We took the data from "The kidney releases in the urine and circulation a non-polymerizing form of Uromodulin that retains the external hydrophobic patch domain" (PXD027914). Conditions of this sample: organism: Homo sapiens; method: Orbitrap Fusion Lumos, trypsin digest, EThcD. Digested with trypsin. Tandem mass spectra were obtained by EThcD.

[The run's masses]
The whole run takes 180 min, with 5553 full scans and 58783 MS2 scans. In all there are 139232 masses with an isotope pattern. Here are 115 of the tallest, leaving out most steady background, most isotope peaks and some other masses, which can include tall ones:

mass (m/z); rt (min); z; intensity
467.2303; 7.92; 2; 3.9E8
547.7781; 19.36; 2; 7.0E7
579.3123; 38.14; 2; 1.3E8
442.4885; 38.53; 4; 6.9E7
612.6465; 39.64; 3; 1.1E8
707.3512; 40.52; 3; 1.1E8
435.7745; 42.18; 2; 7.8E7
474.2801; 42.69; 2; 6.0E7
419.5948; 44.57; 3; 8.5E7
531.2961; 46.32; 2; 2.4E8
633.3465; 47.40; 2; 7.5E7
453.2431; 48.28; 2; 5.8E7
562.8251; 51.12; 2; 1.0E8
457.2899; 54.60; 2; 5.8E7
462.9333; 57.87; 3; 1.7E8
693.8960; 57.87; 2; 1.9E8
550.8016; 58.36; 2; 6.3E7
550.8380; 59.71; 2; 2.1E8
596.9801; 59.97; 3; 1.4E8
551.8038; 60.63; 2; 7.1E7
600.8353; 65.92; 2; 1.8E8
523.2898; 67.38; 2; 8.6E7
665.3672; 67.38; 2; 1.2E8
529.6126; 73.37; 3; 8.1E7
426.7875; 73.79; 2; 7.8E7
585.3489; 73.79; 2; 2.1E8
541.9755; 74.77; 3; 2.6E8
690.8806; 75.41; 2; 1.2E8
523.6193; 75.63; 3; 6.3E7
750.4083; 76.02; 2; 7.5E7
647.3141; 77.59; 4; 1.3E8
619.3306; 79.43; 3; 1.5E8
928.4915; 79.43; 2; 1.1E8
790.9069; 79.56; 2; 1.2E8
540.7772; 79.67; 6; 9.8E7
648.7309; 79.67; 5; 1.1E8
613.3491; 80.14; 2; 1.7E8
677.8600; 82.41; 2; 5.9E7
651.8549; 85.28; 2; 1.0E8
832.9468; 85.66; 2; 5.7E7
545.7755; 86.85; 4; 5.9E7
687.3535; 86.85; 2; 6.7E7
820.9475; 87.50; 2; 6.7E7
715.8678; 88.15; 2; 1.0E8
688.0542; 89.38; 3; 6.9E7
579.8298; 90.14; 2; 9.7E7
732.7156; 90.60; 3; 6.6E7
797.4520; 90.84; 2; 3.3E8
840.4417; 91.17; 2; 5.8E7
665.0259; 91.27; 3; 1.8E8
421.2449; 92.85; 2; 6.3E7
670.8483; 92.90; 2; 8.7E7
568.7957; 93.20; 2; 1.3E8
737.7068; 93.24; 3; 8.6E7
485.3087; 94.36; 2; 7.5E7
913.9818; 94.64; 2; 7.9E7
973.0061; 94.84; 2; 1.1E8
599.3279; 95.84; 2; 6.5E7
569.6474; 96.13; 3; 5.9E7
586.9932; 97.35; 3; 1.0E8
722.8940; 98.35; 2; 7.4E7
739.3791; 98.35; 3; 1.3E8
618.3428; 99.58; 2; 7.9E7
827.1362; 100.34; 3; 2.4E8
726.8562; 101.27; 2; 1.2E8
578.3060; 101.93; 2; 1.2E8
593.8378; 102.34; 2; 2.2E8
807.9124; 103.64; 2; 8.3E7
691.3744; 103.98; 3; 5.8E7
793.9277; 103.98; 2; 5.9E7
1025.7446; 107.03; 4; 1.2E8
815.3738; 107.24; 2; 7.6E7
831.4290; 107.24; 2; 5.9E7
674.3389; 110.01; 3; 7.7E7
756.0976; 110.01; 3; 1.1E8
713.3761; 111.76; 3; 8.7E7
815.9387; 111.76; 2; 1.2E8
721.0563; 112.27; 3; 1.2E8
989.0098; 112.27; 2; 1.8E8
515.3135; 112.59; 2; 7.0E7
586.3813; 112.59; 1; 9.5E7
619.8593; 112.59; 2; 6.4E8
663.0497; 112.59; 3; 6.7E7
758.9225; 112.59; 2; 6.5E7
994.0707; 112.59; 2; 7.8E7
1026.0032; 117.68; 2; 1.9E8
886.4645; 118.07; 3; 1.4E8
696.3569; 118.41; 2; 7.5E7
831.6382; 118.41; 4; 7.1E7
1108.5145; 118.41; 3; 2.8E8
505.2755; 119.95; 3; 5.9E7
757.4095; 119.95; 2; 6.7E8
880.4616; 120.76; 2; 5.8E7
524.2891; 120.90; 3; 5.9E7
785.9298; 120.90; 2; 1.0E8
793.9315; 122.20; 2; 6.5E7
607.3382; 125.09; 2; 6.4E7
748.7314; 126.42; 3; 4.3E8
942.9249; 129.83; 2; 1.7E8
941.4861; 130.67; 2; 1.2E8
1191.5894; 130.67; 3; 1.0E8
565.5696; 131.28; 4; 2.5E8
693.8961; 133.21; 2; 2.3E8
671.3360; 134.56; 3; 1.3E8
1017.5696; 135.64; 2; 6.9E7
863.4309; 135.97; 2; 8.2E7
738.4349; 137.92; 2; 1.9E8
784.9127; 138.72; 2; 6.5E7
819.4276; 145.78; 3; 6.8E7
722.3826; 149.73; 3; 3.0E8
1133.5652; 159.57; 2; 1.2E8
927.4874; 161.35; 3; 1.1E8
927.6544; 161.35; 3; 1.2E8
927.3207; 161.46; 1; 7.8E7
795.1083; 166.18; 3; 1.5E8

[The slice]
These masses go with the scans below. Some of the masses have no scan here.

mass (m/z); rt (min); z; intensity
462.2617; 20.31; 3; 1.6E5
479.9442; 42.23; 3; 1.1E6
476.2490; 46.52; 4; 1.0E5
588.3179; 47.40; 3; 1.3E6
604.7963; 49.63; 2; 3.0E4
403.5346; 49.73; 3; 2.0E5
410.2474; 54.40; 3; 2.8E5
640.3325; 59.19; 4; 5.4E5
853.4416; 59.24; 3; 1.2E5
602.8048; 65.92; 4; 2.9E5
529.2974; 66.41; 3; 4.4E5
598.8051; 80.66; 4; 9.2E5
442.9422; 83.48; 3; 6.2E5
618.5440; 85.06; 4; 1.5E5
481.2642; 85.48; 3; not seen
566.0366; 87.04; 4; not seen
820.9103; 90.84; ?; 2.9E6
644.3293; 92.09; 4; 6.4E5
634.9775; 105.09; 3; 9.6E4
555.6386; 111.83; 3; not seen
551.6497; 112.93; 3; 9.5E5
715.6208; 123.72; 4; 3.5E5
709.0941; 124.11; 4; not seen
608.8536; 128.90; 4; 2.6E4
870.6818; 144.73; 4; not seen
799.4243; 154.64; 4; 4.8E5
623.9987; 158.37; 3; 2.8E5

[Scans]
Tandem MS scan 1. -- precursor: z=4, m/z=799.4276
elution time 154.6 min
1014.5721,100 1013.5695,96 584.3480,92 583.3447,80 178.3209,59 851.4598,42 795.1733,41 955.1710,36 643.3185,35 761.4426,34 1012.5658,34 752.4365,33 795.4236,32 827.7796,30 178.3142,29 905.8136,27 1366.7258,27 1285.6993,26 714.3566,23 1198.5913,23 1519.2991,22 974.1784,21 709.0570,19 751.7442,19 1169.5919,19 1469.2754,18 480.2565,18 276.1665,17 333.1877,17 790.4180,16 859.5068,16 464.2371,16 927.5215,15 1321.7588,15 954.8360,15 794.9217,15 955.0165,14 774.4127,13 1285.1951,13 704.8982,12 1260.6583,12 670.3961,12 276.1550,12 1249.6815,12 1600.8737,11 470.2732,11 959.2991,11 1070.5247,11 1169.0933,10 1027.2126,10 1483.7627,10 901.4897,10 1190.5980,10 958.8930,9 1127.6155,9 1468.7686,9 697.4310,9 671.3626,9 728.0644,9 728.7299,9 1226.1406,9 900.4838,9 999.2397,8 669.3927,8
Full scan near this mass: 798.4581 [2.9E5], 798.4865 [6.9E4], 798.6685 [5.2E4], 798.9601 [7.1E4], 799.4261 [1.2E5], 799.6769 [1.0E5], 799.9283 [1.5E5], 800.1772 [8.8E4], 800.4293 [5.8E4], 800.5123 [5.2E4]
Annotation: 276.1665 y_2 | 333.1877 y_3 | 464.2371 z_4 | 480.2565 y_4 | 643.3185 y_5 | 671.3626 b_19(3+) | 709.0570 b_20(3+) | 714.3566 y_6 | 728.0644 b_21(3+) | 751.7442 b_22(3+) | 794.9217 p-H2O(4+) | 795.1733 p-NH3(4+) | 795.4236 p-NH3(4+) 13C | 827.7796 b_24(3+) | 851.4598 b_25(3+) | 859.5068 c_8 | 901.4897 c_17(2+) | 905.8136 b_26(3+) | 954.8360 b_27(3+) | 955.1710 b_27(3+) 13C | 1070.5247 y_10 | 1169.0933 z_22(2+) | 1169.5919 z_22(2+) 13C | 1249.6815 c_24(2+) | 1285.1951 c_25(2+) | 1285.6993 c_25(2+) 13C | 1366.7258 c_26(2+) | 1468.7686 c_28(2+) | 1469.2754 c_28(2+) 13C | 1519.2991 c_29(2+)
Peptide call: TLLLAGC[+57.0215]LNHGHEILAAQVLGADLAYFGTR
Conf.: very likely, 90%
Could also be: none

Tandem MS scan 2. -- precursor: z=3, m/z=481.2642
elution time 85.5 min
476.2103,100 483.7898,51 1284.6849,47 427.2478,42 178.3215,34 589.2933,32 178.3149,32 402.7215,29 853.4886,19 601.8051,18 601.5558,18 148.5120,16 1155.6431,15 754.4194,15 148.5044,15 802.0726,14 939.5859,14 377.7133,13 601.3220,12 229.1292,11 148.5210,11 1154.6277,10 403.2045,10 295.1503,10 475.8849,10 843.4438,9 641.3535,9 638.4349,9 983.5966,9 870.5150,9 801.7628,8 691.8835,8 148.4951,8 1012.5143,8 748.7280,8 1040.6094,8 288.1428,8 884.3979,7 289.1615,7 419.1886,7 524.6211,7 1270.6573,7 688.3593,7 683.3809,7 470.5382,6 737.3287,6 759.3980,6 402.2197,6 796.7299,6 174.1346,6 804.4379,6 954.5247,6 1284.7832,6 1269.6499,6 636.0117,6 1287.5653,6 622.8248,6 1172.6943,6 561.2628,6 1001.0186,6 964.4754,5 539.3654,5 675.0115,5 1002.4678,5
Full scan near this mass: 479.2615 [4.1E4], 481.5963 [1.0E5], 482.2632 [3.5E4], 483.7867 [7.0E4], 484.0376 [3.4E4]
Annotation: 174.1346 c_1 | 288.1428 z_2 | 289.1615 c_2 | 295.1503 y_5(2+) | 377.7133 b_7(2+) | 403.2045 c_3 | 419.1886 y_3 | 427.2478 b_8(2+) | 476.2103 y_4 | 483.7898 b_9(2+) | 589.2933 y_5 | 683.3809 b_6 | 688.3593 y_6 | 754.4194 b_7 | 759.3980 y_7 | 853.4886 b_8 | 870.5150 c_8 | 983.5966 c_9 | 1154.6277 z_11 | 1155.6431 c_11 | 1269.6499 z_12 | 1270.6573 z_12+H | 1284.6849 c_12
Peptide call: RDNLIAAVLGDER
Conf.: near certain, 99%
Could also be: none

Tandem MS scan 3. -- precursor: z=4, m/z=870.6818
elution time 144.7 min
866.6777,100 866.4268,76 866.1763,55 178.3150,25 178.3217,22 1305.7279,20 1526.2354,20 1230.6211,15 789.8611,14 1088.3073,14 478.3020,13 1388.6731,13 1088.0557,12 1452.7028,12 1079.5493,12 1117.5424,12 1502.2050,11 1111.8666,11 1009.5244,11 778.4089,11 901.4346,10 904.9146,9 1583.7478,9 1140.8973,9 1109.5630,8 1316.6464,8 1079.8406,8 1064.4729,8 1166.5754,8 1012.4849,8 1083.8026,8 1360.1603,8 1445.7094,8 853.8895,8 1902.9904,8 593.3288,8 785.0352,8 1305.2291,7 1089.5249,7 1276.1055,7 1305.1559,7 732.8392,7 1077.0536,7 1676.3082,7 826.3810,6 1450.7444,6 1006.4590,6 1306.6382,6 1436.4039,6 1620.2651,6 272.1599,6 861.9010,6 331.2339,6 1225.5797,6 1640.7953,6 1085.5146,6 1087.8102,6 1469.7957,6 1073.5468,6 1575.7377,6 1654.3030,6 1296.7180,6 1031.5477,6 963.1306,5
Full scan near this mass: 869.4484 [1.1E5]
Annotation: 331.2339 y_3 | 478.3020 c_4 | 593.3288 y_5 | 732.8392 z_14(2+) | 778.4089 y_7 | 785.0352 y_23(3+) | 789.8611 z_15(2+) | 826.3810 y_16(2+) | 853.8895 z_17(2+) | 861.9010 y_17(2+) | 866.1763 p-H2O(4+) | 866.4268 p-NH3(4+) | 866.6777 p-NH3(4+) 13C | 901.4346 b_26(3+) | 963.1306 b_28(3+) | 1006.4590 z_20(2+) | 1031.5477 c_9 | 1073.5468 c_20(2+) | 1079.8406 z_31(3+) | 1111.8666 b_32(3+) | 1117.5424 c_32(3+) | 1166.5754 c_22(2+) | 1225.5797 z_24(2+) | 1230.6211 c_23(2+) | 1276.1055 z_25(2+) | 1316.6464 c_25(2+) | 1360.1603 c_26(2+) | 1388.6731 c_27(2+) | 1452.7028 y_28(2+) | 1469.7957 c_13 | 1502.2050 z_29(2+) | 1526.2354 c_29(2+) | 1575.7377 z_30(2+) | 1583.7478 y_30(2+) | 1902.9904 c_18
Peptide call: LLSFDSHITLPLDFGTAGNEADKDGSGQFDLAK
Conf.: near certain, 99%
Could also be: none

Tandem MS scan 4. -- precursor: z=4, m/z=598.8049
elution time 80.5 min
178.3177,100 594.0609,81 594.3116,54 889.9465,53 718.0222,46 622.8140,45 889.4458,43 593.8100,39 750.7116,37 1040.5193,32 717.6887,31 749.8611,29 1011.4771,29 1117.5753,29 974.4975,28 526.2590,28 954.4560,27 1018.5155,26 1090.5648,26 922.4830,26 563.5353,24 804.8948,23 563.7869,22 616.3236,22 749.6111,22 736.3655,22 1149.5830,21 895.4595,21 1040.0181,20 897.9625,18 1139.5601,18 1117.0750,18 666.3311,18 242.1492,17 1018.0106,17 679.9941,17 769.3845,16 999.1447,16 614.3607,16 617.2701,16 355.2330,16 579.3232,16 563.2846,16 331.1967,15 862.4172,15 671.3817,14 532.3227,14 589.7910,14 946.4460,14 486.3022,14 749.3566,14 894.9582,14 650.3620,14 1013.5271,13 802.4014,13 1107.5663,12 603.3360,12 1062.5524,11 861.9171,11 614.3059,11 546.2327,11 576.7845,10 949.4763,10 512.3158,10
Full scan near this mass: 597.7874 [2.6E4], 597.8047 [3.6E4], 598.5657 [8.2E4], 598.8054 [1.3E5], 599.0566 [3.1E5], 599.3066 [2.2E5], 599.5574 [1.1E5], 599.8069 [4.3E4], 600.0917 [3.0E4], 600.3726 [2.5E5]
Annotation: 242.1492 b_3 | 331.1967 y_3 | 355.2330 b_4 | 486.3022 c_5 | 563.2846 y_21(4+) | 563.5353 y_21(4+) 13C | 563.7869 y_21(4+) 13C2 | 579.3232 b_6-H2O | 614.3059 b_13(2+) | 614.3607 c_6 | 616.3236 z_6 | 622.8140 c_13(2+) | 666.3311 c_14(2+) | 671.3817 c_7 | 679.9941 y_19(3+) | 717.6887 y_20(3+) | 718.0222 y_20(3+) 13C | 736.3655 z_13(2+) | 750.7116 y_21(3+) | 802.4014 z_7 | 804.8948 z_14(2+) | 861.9171 z_16(2+) | 862.4172 z_16(2+) 13C | 889.4458 c_17(2+) | 889.9465 c_17(2+) 13C | 922.4830 c_10 | 949.4763 z_8 | 954.4560 z_18(2+) | 974.4975 c_19(2+) | 1011.4771 z_19(2+) | 1040.0181 c_20(2+) | 1040.5193 c_20(2+) 13C | 1062.5524 z_9 | 1107.5663 c_12 | 1149.5830 z_10
Peptide call: AAVINQGGGHANHSLFWAVMSPK
Conf.: near certain, 99%
Could also be: none

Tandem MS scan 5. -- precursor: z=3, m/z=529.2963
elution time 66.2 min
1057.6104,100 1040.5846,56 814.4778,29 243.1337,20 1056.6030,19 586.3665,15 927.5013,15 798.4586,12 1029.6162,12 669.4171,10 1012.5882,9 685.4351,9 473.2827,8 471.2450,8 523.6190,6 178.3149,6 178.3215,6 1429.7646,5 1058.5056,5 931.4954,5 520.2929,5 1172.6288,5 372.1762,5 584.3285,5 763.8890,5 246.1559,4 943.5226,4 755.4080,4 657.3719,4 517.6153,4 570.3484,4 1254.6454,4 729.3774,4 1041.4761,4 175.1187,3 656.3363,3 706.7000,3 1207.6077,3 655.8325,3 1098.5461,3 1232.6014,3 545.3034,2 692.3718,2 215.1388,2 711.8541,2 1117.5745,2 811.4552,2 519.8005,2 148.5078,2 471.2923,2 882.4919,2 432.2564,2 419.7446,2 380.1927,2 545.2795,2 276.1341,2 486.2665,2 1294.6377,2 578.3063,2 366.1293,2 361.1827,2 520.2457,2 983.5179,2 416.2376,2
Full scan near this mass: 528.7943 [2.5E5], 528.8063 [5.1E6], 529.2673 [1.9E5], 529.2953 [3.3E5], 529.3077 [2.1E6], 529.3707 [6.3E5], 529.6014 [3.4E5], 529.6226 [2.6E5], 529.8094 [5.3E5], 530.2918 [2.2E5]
Annotation: 175.1187 y_1 | 416.2376 z_4 | 432.2564 y_4 | 523.6190 p-NH3(3+) | 545.2795 z_5 | 931.4954 z_9 | 1117.5745 z_10
Peptide call: GIKPGWVVSTETVGR
Conf.: very likely, 90%
Could also be: none
Probable co-eluting peptide: IEEVLNLAR/2 at m/z 528.81, with 243.1337 b_2 | 246.1559 y_2 | 372.1762 b_3 | 471.2450 b_4 | 473.2827 y_4 | 584.3285 b_5 | 586.3665 y_5 | 685.4351 y_6 | 811.4552 b_7 | 814.4778 y_7 | 882.4919 b_8 | 943.5226 y_8

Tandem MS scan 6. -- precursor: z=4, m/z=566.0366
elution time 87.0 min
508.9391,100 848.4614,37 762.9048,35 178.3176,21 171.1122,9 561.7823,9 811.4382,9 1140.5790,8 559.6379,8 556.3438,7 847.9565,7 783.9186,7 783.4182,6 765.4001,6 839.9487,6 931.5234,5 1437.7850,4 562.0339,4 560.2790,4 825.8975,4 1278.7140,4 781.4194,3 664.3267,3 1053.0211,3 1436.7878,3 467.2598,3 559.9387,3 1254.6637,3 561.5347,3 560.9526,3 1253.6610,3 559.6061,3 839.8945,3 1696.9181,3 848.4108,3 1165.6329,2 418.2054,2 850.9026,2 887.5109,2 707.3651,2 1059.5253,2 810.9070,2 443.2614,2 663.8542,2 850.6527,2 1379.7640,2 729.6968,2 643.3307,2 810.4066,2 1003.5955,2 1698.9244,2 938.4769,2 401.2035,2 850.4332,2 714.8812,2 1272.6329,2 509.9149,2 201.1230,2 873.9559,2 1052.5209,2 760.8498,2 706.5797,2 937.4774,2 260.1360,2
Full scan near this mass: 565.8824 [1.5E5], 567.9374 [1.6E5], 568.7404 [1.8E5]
Annotation: no assignments
Peptide call: no peptide assigned

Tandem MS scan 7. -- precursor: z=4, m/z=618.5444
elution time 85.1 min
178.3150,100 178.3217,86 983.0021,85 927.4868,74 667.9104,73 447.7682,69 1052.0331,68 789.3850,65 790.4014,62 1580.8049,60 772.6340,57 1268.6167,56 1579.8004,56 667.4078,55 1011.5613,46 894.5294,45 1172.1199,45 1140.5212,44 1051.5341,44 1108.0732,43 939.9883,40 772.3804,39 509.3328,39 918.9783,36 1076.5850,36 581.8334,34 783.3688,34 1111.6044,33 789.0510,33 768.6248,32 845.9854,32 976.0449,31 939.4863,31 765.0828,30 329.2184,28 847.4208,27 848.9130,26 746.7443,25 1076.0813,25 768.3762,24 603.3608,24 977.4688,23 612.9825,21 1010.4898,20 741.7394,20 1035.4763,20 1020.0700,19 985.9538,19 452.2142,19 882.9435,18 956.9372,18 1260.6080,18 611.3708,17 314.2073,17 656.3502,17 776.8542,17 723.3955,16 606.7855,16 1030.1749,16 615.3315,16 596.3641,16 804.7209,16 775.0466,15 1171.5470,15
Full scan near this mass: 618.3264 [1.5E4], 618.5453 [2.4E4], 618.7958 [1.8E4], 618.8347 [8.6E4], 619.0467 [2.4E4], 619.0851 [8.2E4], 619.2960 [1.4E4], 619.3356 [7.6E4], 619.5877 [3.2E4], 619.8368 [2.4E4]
Annotation: 606.7855 z_11(2+) | 772.3804 z_7 | 776.8542 z_14(2+) | 848.9130 y_15(2+) | 956.9372 c_16(2+) | 977.4688 z_17(2+) | 1010.4898 z_9 | 1140.5212 y_10-NH3 | 1171.5470 c_20(2+) | 1260.6080 c_10
Peptide call: C[+57.0215]LLDLC[+57.0215]KQPDAMTHPDGMQIK
Conf.: very likely, 90%
Could also be: none

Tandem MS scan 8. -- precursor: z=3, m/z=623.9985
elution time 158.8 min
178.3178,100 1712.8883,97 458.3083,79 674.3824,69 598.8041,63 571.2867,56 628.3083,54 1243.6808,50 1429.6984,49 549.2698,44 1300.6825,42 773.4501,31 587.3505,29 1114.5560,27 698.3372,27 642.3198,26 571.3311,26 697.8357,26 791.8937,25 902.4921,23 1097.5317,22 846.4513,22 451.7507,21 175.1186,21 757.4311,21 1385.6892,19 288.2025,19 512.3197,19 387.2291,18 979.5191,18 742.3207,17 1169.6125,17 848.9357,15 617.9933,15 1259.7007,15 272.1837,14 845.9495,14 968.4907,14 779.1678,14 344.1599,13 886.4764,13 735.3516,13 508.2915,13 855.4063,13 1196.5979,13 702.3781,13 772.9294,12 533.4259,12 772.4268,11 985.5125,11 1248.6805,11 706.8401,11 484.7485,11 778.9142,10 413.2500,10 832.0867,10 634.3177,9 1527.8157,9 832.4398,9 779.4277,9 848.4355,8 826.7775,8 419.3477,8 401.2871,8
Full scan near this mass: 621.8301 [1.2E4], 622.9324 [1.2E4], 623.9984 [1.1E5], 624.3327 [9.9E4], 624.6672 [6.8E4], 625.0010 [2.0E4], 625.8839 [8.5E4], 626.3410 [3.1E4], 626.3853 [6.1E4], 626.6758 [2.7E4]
Annotation: 175.1186 y_1 | 272.1837 z_2 | 288.2025 y_2 | 344.1599 c_2 | 387.2291 y_7(2+) | 401.2871 y_3 | 451.7507 y_8(2+) | 458.3083 y_4 | 508.2915 y_9(2+) | 571.2867 c_4 | 571.3311 z_5 | 587.3505 y_5 | 617.9933 p-H2O(3+) | 628.3083 c_5 | 674.3824 y_6 | 742.3207 b_6 | 757.4311 z_7 | 772.4268 y_14(2+) | 772.9294 y_14(2+) 13C | 773.4501 y_7 | 845.9495 z_15(2+) | 846.4513 z_15(2+) 13C | 855.4063 b_7 | 886.4764 z_8 | 902.4921 y_8 | 968.4907 b_8 | 985.5125 c_8 | 1097.5317 b_9 | 1114.5560 c_9 | 1196.5979 b_10 | 1243.6808 z_11 | 1259.7007 y_11 | 1429.6984 c_12 | 1712.8883 c_15
Peptide call: YYLNGMLLEVSEGIIR
Conf.: near certain, 99%
Could also be: none

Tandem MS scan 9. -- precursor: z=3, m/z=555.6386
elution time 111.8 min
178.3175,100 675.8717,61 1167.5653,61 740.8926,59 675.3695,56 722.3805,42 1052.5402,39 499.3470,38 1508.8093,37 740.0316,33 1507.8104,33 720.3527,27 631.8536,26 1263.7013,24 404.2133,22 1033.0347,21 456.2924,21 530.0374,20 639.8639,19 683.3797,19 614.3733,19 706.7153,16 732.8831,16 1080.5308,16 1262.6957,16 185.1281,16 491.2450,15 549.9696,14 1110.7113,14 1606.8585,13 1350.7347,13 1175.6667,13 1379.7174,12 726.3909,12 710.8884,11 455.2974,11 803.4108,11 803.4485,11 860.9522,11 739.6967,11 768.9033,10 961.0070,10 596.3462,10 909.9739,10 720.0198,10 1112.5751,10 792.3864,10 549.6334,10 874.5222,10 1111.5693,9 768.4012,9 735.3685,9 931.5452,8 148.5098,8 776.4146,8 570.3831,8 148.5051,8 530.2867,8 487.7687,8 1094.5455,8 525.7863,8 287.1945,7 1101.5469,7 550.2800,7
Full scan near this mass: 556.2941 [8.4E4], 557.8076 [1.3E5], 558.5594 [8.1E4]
Annotation: 185.1281 b_2 | 287.1945 z_2 | 404.2133 c_4 | 491.2450 c_5 | 499.3470 z_4 | 549.6334 p-H2O(3+) | 549.9696 p-H2O(3+) 13C | 596.3462 y_10(2+) | 614.3733 z_5 | 631.8536 z_11(2+) | 639.8639 y_11(2+) | 675.3695 z_12(2+) | 675.8717 z_12(2+) 13C | 683.3797 y_12(2+) | 732.8831 z_13(2+) | 735.3685 c_7 | 740.8926 y_13(2+) | 768.4012 z_14(2+) | 768.9033 z_14(2+) 13C | 776.4146 y_14(2+) | 792.3864 c_8 | 874.5222 z_7 | 931.5452 z_8 | 1052.5402 c_10 | 1167.5653 c_11 | 1175.6667 z_10 | 1262.6957 z_11 | 1263.7013 z_11+H | 1350.7347 z_12+H | 1379.7174 c_13 | 1507.8104 c_14 | 1508.8093 c_14 13C
Peptide call: LADSSFPGFIDLVKR
Conf.: toss-up, 50%
Could also be: LADSSFPGFLDLVKR - toss-up, 50%

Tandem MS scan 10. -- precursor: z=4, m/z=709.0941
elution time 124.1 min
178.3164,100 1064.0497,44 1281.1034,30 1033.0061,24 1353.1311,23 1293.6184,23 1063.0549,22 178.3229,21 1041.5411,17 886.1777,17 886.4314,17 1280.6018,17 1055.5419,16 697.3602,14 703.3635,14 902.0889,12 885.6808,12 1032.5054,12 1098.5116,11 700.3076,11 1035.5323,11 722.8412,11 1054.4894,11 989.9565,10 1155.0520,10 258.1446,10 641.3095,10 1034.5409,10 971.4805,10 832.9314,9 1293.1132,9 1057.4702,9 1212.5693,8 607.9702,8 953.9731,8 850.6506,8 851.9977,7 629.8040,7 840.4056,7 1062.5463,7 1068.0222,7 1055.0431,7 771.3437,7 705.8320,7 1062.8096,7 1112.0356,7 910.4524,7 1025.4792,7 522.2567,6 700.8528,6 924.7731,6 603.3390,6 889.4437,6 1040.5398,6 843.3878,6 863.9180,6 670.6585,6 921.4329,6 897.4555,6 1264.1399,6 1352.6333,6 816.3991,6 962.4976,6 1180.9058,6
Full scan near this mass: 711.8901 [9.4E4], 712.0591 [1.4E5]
Annotation: 700.3076 c_6 | 771.3437 c_7 | 889.4437 z_16(2+) | 897.4555 y_16(2+) | 902.0889 c_25(3+) | 971.4805 z_9 | 1032.5054 z_19(2+) | 1033.0061 z_19(2+) 13C | 1057.4702 c_10 | 1068.0222 z_20(2+) | 1098.5116 c_20(2+) | 1155.0520 c_21(2+) | 1280.6018 c_23(2+) | 1281.1034 c_23(2+) 13C | 1293.1132 z_24(2+) | 1293.6184 z_24(2+) 13C | 1352.6333 c_25(2+)
Peptide call: TMEPHSASAQFFINVADNAFLNHSGK
Conf.: very likely, 90%
Could also be: none

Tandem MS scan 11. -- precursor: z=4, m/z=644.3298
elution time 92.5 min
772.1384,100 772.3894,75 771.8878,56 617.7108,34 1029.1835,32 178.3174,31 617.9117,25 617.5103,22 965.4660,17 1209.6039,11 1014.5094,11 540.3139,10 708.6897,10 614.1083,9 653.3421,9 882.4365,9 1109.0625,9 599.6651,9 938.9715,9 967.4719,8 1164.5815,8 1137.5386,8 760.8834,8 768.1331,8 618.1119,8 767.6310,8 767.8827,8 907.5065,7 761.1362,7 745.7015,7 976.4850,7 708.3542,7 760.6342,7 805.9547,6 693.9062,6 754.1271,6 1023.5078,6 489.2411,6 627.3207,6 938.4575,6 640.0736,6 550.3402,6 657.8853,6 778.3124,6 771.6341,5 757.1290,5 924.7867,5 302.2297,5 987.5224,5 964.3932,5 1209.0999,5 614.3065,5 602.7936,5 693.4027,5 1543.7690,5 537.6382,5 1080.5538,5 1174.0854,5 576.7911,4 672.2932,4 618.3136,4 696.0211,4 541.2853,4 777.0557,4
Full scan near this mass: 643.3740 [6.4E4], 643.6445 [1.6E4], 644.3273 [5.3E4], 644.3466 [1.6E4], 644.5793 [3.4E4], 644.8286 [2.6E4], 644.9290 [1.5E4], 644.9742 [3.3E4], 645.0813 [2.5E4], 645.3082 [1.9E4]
Annotation: 302.2297 c_2 | 489.2411 y_5 | 537.6382 b_15(3+) | 550.3402 c_10(2+) | 599.6651 b_16(3+) | 640.0736 p-NH3(4+) | 657.8853 c_12(2+) | 693.4027 c_13(2+) | 693.9062 c_13(2+) 13C | 696.0211 b_18(3+) | 777.0557 b_21(3+) | 778.3124 y_7 | 805.9547 b_15(2+) | 907.5065 c_16(2+) | 964.3932 y_8 | 987.5224 c_17(2+) | 1080.5538 c_19(2+) | 1109.0625 c_20(2+) | 1137.5386 z_21(2+) | 1209.0999 c_22(2+) | 1209.6039 y_22(2+)
Peptide call: RKLPVLNFGGQSAELWC[+57.0215]EGGEAR
Conf.: near certain, 99%
Could also be: none

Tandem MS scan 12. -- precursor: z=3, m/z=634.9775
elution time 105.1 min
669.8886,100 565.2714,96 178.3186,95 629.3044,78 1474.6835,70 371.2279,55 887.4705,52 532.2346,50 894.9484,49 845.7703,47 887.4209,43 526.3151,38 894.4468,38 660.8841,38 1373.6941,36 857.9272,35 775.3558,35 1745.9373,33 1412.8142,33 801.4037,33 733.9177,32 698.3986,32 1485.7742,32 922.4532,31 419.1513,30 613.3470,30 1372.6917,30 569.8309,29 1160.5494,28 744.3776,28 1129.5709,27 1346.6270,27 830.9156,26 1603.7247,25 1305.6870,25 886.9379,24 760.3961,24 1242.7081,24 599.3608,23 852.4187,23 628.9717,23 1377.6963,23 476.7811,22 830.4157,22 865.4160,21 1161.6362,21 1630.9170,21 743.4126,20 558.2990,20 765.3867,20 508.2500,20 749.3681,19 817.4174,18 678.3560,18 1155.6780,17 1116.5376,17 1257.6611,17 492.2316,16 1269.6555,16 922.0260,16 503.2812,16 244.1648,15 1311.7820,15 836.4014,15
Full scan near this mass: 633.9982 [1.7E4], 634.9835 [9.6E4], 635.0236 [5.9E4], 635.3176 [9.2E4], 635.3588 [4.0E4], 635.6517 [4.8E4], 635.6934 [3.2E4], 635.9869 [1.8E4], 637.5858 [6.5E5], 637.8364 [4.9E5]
Annotation: 503.2812 y_5 | 558.2990 z_6 | 628.9717 p-H2O(3+) | 629.3044 p-NH3(3+) | 744.3776 z_7 | 760.3961 y_7 | 801.4037 z_8 | 817.4174 y_8 | 886.9379 z_17(2+) | 887.4209 c_17(2+) | 1160.5494 c_11 | 1346.6270 c_12 | 1474.6835 c_14 | 1603.7247 c_15
Peptide call: NGNDLDKTIDGWAGEVAK
Conf.: near certain, 98%
Could also be: none

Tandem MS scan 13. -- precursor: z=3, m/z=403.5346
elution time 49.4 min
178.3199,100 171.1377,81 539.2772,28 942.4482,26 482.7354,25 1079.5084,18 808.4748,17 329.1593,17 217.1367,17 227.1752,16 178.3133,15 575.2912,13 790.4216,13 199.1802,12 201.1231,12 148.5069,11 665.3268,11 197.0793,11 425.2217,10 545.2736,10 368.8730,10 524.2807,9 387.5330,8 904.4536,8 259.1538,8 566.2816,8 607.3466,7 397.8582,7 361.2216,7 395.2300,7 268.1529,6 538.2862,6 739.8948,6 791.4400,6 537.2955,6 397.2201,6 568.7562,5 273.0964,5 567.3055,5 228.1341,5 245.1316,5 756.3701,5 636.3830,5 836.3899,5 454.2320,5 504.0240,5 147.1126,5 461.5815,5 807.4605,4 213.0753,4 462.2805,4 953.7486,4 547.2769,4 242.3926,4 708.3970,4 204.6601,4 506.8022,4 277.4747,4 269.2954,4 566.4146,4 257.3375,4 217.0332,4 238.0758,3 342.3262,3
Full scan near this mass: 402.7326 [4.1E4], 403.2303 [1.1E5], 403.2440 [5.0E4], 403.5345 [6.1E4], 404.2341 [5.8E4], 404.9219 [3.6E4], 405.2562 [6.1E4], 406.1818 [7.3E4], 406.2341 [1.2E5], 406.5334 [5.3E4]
Annotation: 147.1126 y_1 | 217.1367 a_2 | 245.1316 b_2 | 268.1529 z_2 | 397.8582 p-NH3(3+) | 425.2217 y_7(2+) | 454.2320 z_3 | 482.7354 y_8(2+) | 539.2772 y_9(2+) | 545.2736 c_5 | 567.3055 y_4 | 665.3268 z_5 | 756.3701 c_7 | 942.4482 c_8 | 1079.5084 c_9
Peptide call: MLDPANPWHK
Conf.: near certain, 99%
Could also be: none

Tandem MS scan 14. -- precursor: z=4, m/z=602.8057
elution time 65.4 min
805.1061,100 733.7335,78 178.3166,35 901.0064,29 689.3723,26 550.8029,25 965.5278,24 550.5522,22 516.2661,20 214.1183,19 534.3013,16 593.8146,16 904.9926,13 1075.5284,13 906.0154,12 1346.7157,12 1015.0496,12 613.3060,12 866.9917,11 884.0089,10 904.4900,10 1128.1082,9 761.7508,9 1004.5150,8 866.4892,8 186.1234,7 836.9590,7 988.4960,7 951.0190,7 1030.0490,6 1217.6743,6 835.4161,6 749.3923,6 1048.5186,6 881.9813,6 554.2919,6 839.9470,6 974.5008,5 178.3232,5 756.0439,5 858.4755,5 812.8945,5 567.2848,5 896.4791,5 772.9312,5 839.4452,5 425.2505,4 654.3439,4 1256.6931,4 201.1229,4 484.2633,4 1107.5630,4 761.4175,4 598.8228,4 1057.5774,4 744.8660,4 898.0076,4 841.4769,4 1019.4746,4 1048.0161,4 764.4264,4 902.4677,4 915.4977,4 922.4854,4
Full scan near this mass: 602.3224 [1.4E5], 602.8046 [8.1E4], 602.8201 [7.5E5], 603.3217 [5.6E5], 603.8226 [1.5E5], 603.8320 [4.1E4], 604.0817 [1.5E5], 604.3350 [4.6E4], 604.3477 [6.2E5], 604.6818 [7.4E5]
Compared with scan 4, the neutral mass is about 16.00 Da heavier. Recurring here: that scan's c_10, c_12 and c_19(2+). Shifted by that mass, divided by the ion's charge: that scan's c_20(2+) to 1048.0161, y_21(3+) to 756.0439, y_21(4+) to 567.2848, z_14(2+) to 812.8945, z_19(2+) to 1019.4746.
Annotation: 554.2919 c_12(2+) | 567.2848 y_21(4+) | 756.0439 y_21(3+) | 812.8945 z_14(2+) | 922.4854 c_10 | 974.5008 c_19(2+) | 1019.4746 z_19(2+) | 1048.0161 c_20(2+) | 1048.5186 c_20(2+) 13C | 1107.5630 c_12
Peptide call: AAVINQGGGHANHSLFWAVM[+15.9949]SPK
Conf.: very likely, 90%
Could also be: none

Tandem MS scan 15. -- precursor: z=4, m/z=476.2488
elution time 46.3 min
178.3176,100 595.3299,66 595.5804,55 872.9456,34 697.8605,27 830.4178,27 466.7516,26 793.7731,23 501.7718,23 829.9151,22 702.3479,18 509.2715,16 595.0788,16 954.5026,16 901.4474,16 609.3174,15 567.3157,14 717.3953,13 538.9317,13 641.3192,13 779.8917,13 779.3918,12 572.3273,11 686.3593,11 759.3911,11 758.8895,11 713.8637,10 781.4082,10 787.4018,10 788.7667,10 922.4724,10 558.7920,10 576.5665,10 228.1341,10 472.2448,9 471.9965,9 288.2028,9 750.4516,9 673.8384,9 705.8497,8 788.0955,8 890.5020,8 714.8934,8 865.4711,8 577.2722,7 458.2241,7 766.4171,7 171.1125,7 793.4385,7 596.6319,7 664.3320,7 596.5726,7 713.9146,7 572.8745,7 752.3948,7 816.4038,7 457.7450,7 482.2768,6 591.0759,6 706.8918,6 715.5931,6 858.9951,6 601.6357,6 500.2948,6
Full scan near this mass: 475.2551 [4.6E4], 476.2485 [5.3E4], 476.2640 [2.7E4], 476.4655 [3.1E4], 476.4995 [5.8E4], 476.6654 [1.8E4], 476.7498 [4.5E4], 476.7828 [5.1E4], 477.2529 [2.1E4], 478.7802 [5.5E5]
Annotation: 228.1341 b_2 | 288.2028 y_2 | 471.9965 p-NH3(4+) | 472.2448 p-NH3(4+) 13C | 500.2948 z_4 | 501.7718 c_8(2+) | 509.2715 c_4 | 538.9317 b_14(3+) | 558.7920 c_9(2+) | 577.2722 z_10(2+) | 601.6357 y_15(3+) | 609.3174 c_10(2+) | 641.3192 z_11(2+) | 673.8384 c_11(2+) | 686.3593 z_6 | 697.8605 z_12(2+) | 702.3479 c_12(2+) | 750.4516 c_6 | 758.8895 c_13(2+) | 759.3911 c_13(2+) 13C | 779.3918 z_13(2+) | 779.8917 z_13(2+) 13C | 787.4018 z_7 | 816.4038 c_14(2+) | 829.9151 z_14(2+) | 830.4178 z_14(2+) 13C | 865.4711 c_7 | 872.9456 c_15(2+) | 901.4474 z_8
Peptide call: VQTYLKDHNTEGLDIR
Conf.: near certain, 99%
Could also be: none

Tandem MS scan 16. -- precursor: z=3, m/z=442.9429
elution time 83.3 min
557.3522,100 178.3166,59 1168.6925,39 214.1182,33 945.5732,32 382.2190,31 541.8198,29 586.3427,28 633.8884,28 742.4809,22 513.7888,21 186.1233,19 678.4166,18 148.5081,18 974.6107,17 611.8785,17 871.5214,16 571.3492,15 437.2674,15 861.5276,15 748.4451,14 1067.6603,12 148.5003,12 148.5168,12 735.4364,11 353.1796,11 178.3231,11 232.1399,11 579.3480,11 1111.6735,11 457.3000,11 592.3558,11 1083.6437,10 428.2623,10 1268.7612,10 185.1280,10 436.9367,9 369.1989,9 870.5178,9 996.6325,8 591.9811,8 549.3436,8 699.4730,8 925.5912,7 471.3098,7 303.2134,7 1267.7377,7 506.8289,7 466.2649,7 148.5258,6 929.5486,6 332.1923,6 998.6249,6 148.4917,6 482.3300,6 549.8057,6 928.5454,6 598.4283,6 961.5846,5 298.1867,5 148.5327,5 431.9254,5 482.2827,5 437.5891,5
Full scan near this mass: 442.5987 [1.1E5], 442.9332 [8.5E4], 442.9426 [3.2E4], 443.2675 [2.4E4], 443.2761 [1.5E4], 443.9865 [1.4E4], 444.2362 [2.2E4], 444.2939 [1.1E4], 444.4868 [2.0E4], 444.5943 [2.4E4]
Annotation: 186.1233 a_2 | 214.1182 b_2 | 303.2134 y_2 | 332.1923 c_3 | 436.9367 p-H2O(3+) | 437.2674 p-NH3(3+) | 457.3000 z_4 | 471.3098 y_8(2+) | 506.8289 y_9(2+) | 549.3436 z_10(2+) | 557.3522 y_10(2+) | 586.3427 z_5 | 742.4809 c_7 | 870.5178 c_8-H | 871.5214 c_8 | 925.5912 z_8 | 928.5454 c_9 | 929.5486 c_9 13C | 996.6325 z_9
Peptide call: NVTAILLEGLKR
Conf.: toss-up, 50%
Could also be: NVTAILIEGLKR - toss-up, 50%

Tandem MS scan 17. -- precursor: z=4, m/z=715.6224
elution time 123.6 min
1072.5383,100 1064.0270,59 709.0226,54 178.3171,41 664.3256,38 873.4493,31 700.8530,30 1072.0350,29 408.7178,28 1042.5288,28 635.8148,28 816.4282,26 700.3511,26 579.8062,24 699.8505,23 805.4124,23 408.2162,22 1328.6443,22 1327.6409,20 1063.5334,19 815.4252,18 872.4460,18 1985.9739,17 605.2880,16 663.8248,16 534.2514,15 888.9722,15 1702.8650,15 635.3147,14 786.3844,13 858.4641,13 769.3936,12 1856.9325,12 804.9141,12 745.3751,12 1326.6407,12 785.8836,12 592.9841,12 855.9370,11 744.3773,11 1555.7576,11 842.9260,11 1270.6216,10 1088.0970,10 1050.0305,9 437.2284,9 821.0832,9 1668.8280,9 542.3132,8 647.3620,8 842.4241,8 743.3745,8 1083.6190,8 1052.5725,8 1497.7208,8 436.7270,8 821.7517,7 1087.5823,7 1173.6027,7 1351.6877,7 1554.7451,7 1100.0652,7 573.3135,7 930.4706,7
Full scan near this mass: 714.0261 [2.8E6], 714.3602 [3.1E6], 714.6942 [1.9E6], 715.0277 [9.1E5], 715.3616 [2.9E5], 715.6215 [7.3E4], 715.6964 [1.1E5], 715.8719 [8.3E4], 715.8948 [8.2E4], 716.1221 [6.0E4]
Annotation: 579.8062 z_10(2+) | 821.0832 y_22(3+) | 1270.6216 b_24-NH3(2+) | 1351.6877 c_25(2+) | 1702.8650 c_16
Peptide call: GLEVGVC[+57.0215]GLDEKLDLSNPESMSILKR
Conf.: toss-up, 60%
Could also be: none
Probable co-eluting peptide: IMDVLGNPIDEAGPIATEER/3 at m/z 714.02, with 534.2514 y_4 | 605.2880 y_5 | 743.3745 b_7 | 815.4252 y_7 | 872.4460 y_8

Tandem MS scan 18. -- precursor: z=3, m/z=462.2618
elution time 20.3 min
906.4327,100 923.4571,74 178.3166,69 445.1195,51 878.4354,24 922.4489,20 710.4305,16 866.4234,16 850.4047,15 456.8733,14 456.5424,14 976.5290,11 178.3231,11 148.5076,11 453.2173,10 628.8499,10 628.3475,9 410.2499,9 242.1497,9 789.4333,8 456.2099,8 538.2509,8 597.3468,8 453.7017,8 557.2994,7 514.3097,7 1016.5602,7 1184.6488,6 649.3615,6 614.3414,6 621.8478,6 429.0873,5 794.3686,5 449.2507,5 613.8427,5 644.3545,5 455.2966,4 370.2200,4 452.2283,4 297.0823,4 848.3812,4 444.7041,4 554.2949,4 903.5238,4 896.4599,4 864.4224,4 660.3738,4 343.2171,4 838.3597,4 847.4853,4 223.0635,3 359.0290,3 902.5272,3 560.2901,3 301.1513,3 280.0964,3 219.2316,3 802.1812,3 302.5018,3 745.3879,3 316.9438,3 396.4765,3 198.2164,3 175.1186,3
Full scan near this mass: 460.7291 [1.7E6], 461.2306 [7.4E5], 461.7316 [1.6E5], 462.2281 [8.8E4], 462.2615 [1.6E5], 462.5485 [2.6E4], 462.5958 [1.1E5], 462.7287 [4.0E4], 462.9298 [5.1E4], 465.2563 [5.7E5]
Annotation: 370.2200 z_4 | 410.2499 c_4 | 557.2994 z_10(2+) | 597.3468 z_6 | 613.8427 z_11(2+) | 614.3414 z_11(2+) 13C | 621.8478 y_11(2+) | 628.3475 c_12(2+) | 628.8499 c_12(2+) 13C | 649.3615 z_12(2+) | 710.4305 z_7 | 789.4333 c_7 | 847.4853 z_8 | 902.5272 c_8 | 903.5238 c_8 13C | 976.5290 z_9 | 1016.5602 c_9 | 1184.6488 c_11
Peptide call: AAIHEHLLNAPAK
Conf.: near certain, 99%
Could also be: none

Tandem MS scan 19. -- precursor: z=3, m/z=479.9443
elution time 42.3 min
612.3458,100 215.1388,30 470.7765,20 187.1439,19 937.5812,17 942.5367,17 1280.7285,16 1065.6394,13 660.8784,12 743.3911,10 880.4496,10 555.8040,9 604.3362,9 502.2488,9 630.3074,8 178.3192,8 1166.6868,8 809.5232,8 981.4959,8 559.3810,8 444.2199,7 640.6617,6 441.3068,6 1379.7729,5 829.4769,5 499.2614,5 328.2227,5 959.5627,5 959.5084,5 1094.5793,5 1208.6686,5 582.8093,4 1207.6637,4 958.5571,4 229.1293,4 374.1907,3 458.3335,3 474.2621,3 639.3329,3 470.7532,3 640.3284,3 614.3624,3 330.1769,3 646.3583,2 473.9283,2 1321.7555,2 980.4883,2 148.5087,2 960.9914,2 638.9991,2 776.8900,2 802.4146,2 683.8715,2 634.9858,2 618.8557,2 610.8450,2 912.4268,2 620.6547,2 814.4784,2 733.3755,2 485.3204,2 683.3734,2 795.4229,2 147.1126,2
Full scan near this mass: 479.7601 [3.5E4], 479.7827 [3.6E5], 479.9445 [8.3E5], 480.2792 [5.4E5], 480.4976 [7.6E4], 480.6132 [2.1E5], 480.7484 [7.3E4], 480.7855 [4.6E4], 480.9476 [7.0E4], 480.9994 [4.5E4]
Annotation: 187.1439 a_2 | 215.1388 b_2 | 328.2227 b_3 | 374.1907 z_3 | 441.3068 b_4 | 458.3335 c_4 | 499.2614 y_8(2+) | 502.2488 z_4 | 555.8040 y_9(2+) | 559.3810 c_5 | 604.3362 z_10(2+) | 612.3458 y_10(2+) | 630.3074 z_5 | 660.8784 z_11(2+) | 743.3911 z_6 | 809.5232 c_7 | 880.4496 z_7 | 937.5812 c_8 | 980.4883 y_8-NH3 | 981.4959 z_8 | 1065.6394 c_9 | 1094.5793 z_9 | 1166.6868 c_10 | 1207.6637 z_10 | 1208.6686 z_10+H | 1280.7285 c_11 | 1321.7555 z_11+H
Peptide call: TILITHLQQTNR
Conf.: near certain, 99%
Could also be: none

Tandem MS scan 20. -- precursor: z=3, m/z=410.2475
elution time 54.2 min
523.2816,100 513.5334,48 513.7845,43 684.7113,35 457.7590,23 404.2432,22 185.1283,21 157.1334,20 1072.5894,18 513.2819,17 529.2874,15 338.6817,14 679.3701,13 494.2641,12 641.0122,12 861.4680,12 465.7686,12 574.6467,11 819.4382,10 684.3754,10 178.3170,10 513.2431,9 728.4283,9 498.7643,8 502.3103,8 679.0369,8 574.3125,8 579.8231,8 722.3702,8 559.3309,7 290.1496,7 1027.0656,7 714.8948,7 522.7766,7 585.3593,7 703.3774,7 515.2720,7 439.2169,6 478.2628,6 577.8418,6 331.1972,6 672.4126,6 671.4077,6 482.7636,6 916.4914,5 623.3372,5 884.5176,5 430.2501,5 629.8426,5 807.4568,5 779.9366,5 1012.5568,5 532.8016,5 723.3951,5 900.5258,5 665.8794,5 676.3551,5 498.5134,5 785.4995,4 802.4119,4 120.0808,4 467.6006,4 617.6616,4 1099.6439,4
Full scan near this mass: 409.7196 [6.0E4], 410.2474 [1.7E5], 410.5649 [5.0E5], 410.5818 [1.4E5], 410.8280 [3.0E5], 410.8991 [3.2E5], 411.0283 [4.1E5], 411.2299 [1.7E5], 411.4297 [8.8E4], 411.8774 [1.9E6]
Annotation: 404.2432 p-H2O(3+) | 502.3103 z_5 | 523.2816 b_5-H2O | 532.8016 b_11-H2O(2+) | 559.3309 z_6 | 671.4077 c_6 | 672.4126 z_7 | 728.4283 c_7 | 785.4995 z_8 | 884.5176 c_9 | 900.5258 z_9 | 1099.6439 c_11
Peptide call: QAIDLLGGVSKK
Conf.: toss-up, 50%
Could also be: QALDLLGGVSKK - toss-up, 50%

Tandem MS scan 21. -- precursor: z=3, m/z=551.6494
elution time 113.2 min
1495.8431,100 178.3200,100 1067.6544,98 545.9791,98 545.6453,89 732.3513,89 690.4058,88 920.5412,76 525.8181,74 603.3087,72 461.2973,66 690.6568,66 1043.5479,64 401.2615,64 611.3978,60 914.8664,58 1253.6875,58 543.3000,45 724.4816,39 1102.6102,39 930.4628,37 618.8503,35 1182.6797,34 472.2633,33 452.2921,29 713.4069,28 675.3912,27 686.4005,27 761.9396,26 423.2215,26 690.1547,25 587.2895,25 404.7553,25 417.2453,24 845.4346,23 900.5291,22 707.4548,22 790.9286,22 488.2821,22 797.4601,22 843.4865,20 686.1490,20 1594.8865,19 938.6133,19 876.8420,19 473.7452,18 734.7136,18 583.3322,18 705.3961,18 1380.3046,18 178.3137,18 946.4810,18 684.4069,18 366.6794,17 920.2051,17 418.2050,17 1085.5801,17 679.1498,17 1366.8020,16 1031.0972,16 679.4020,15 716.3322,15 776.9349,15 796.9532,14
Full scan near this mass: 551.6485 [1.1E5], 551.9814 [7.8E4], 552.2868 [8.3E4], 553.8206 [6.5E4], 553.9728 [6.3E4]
Annotation: 366.6794 y_6(2+) | 401.2615 c_3 | 404.7553 b_7(2+) | 417.2453 y_3 | 423.2215 y_7(2+) | 452.2921 b_8-H2O(2+) | 461.2973 b_8(2+) | 472.2633 z_4 | 473.7452 y_8(2+) | 488.2821 y_4 | 525.8181 b_9(2+) | 545.6453 p-H2O(3+) | 545.9791 p-H2O(3+) 13C | 583.3322 b_10(2+) | 587.2895 z_5 | 603.3087 y_5 | 611.3978 c_5 | 618.8503 b_11(2+) | 675.3912 b_12(2+) | 705.3961 z_12(2+) | 707.4548 b_6 | 713.4069 y_12(2+) | 716.3322 z_6 | 724.4816 c_6 | 732.3513 y_6 | 761.9396 z_13(2+) | 845.4346 y_7 | 930.4628 z_8 | 938.6133 c_8 | 946.4810 y_8 | 1043.5479 z_9 | 1067.6544 c_9 | 1182.6797 c_10 | 1253.6875 z_11 | 1366.8020 c_12 | 1495.8431 c_13
Peptide call: NLRLPLTIEDALER
Conf.: likely, 75%
Could also be: NLRLPLTLEDALER - long shot, 25%

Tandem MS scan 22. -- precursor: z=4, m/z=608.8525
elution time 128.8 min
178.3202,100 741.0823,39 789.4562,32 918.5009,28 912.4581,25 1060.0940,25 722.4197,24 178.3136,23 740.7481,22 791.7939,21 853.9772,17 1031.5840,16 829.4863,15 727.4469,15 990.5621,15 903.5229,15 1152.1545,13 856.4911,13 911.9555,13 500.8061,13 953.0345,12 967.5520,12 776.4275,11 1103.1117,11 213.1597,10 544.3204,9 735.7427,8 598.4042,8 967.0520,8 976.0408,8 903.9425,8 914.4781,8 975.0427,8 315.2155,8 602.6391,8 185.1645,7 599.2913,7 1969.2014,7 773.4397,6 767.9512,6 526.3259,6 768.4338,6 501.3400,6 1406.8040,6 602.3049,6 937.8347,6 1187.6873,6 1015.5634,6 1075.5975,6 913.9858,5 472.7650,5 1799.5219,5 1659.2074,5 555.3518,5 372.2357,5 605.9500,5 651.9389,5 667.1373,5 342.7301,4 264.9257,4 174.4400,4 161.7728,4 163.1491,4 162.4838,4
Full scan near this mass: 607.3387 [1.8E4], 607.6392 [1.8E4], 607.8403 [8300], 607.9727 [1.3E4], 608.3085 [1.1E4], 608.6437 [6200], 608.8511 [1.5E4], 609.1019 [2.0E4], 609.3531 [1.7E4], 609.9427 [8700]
Annotation: 185.1645 a_2 | 213.1597 b_2 | 315.2155 z_3 | 372.2357 z_4 | 500.8061 y_9(2+) | 501.3400 y_5 | 544.3204 y_10(2+) | 598.4042 z_6 | 722.4197 z_13(2+) | 727.4469 z_7 | 740.7481 y_20(3+) | 741.0823 y_20(3+) 13C | 768.4338 c_21(3+) | 776.4275 c_7 | 789.4562 c_14(2+) | 829.4863 z_15(2+) | 853.9772 c_15(2+) | 856.4911 z_8 | 918.5009 c_16(2+) | 967.0520 z_17(2+) | 967.5520 z_17(2+) 13C | 990.5621 c_9 | 1031.5840 c_18(2+) | 1060.0940 c_19(2+) | 1152.1545 c_21(2+)
Peptide call: IVGVDQFLTKPFSKEELLGAIK
Conf.: near certain, 99%
Could also be: none

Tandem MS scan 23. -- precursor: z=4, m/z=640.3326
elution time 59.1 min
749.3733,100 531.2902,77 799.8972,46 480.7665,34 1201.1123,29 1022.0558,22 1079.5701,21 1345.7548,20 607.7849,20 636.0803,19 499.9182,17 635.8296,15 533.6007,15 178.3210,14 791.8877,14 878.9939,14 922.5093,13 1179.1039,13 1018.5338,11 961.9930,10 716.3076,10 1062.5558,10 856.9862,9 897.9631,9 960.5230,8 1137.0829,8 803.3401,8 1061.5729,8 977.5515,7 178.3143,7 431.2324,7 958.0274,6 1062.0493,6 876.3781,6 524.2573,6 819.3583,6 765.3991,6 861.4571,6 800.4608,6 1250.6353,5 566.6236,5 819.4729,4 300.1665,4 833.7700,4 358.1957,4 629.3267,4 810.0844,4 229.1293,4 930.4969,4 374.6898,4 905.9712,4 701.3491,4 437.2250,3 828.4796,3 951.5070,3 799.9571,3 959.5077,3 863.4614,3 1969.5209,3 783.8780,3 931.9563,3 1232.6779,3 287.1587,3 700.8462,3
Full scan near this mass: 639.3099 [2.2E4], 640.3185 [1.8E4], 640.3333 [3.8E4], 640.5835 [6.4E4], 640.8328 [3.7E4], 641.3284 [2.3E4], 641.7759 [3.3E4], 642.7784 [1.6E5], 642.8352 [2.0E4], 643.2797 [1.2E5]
Annotation: 287.1587 z_2 | 374.6898 b_7(2+) | 431.2324 b_8(2+) | 437.2250 c_4 | 480.7665 b_9(2+) | 499.9182 y_14(3+) | 524.2573 c_5 | 531.2902 b_10(2+) | 533.6007 y_15(3+) | 566.6236 y_16(3+) | 607.7849 z_11(2+) | 635.8296 p-H2O(4+) | 636.0803 p-NH3(4+) | 700.8462 y_13(2+) | 701.3491 y_13(2+) 13C | 716.3076 z_6 | 749.3733 y_14(2+) | 765.3991 c_7 | 791.8877 z_15(2+) | 799.8972 y_15(2+) | 799.9571 c_15(2+) | 800.4608 c_15(2+) 13C | 803.3401 z_7 | 810.0844 z_23(3+) | 819.3583 y_7 | 861.4571 b_8 | 876.3781 y_8 | 878.9939 c_17(2+) | 897.9631 z_17(2+) | 905.9712 y_17(2+) | 922.5093 c_18(2+) | 958.0274 c_19(2+) | 960.5230 b_9 | 961.9930 z_18(2+) | 977.5515 c_9 | 1018.5338 z_19(2+) | 1022.0558 c_20(2+) | 1061.5729 b_10 | 1062.0493 z_20(2+) | 1062.5558 z_20(2+) 13C | 1079.5701 c_21(2+) | 1137.0829 c_22(2+) | 1179.1039 z_22(2+) | 1201.1123 c_23(2+) | 1232.6779 c_12 | 1345.7548 c_13
Peptide call: NAHPSLQLVTPGIRPTGSAQDDQR
Conf.: near certain, 99%
Could also be: none

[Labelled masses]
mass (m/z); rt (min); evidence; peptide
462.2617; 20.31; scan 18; AAIHEHLLNAPAK
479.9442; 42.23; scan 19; TILITHLQQTNR
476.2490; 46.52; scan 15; VQTYLKDHNTEGLDIR
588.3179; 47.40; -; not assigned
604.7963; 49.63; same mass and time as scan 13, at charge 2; MLDPANPWHK
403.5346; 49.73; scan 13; MLDPANPWHK
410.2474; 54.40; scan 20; QAIDLLGGVSKK (I or L uncertain)
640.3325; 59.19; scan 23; NAHPSLQLVTPGIRPTGSAQDDQR
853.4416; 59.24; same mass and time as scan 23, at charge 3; NAHPSLQLVTPGIRPTGSAQDDQR
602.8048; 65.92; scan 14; AAVINQGGGHANHSLFWAVM[+15.9949]SPK
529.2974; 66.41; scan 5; GIKPGWVVSTETVGR
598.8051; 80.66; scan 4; AAVINQGGGHANHSLFWAVMSPK
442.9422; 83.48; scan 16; NVTAILLEGLKR (I or L uncertain)
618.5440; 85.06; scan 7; C[+57.0215]LLDLC[+57.0215]KQPDAMTHPDGMQIK
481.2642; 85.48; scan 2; RDNLIAAVLGDER
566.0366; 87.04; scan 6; not assigned
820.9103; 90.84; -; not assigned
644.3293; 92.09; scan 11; RKLPVLNFGGQSAELWC[+57.0215]EGGEAR
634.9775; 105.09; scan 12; NGNDLDKTIDGWAGEVAK
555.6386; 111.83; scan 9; LADSSFPGFIDLVKR (I or L uncertain)
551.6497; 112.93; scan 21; NLRLPLTIEDALER (I or L uncertain)
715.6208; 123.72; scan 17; GLEVGVC[+57.0215]GLDEKLDLSNPESMSILKR (uncertain)
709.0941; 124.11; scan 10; TMEPHSASAQFFINVADNAFLNHSGK
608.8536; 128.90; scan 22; IVGVDQFLTKPFSKEELLGAIK
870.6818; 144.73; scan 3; LLSFDSHITLPLDFGTAGNEADKDGSGQFDLAK
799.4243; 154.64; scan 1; TLLLAGC[+57.0215]LNHGHEILAAQVLGADLAYFGTR
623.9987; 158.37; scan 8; YYLNGMLLEVSEGIIR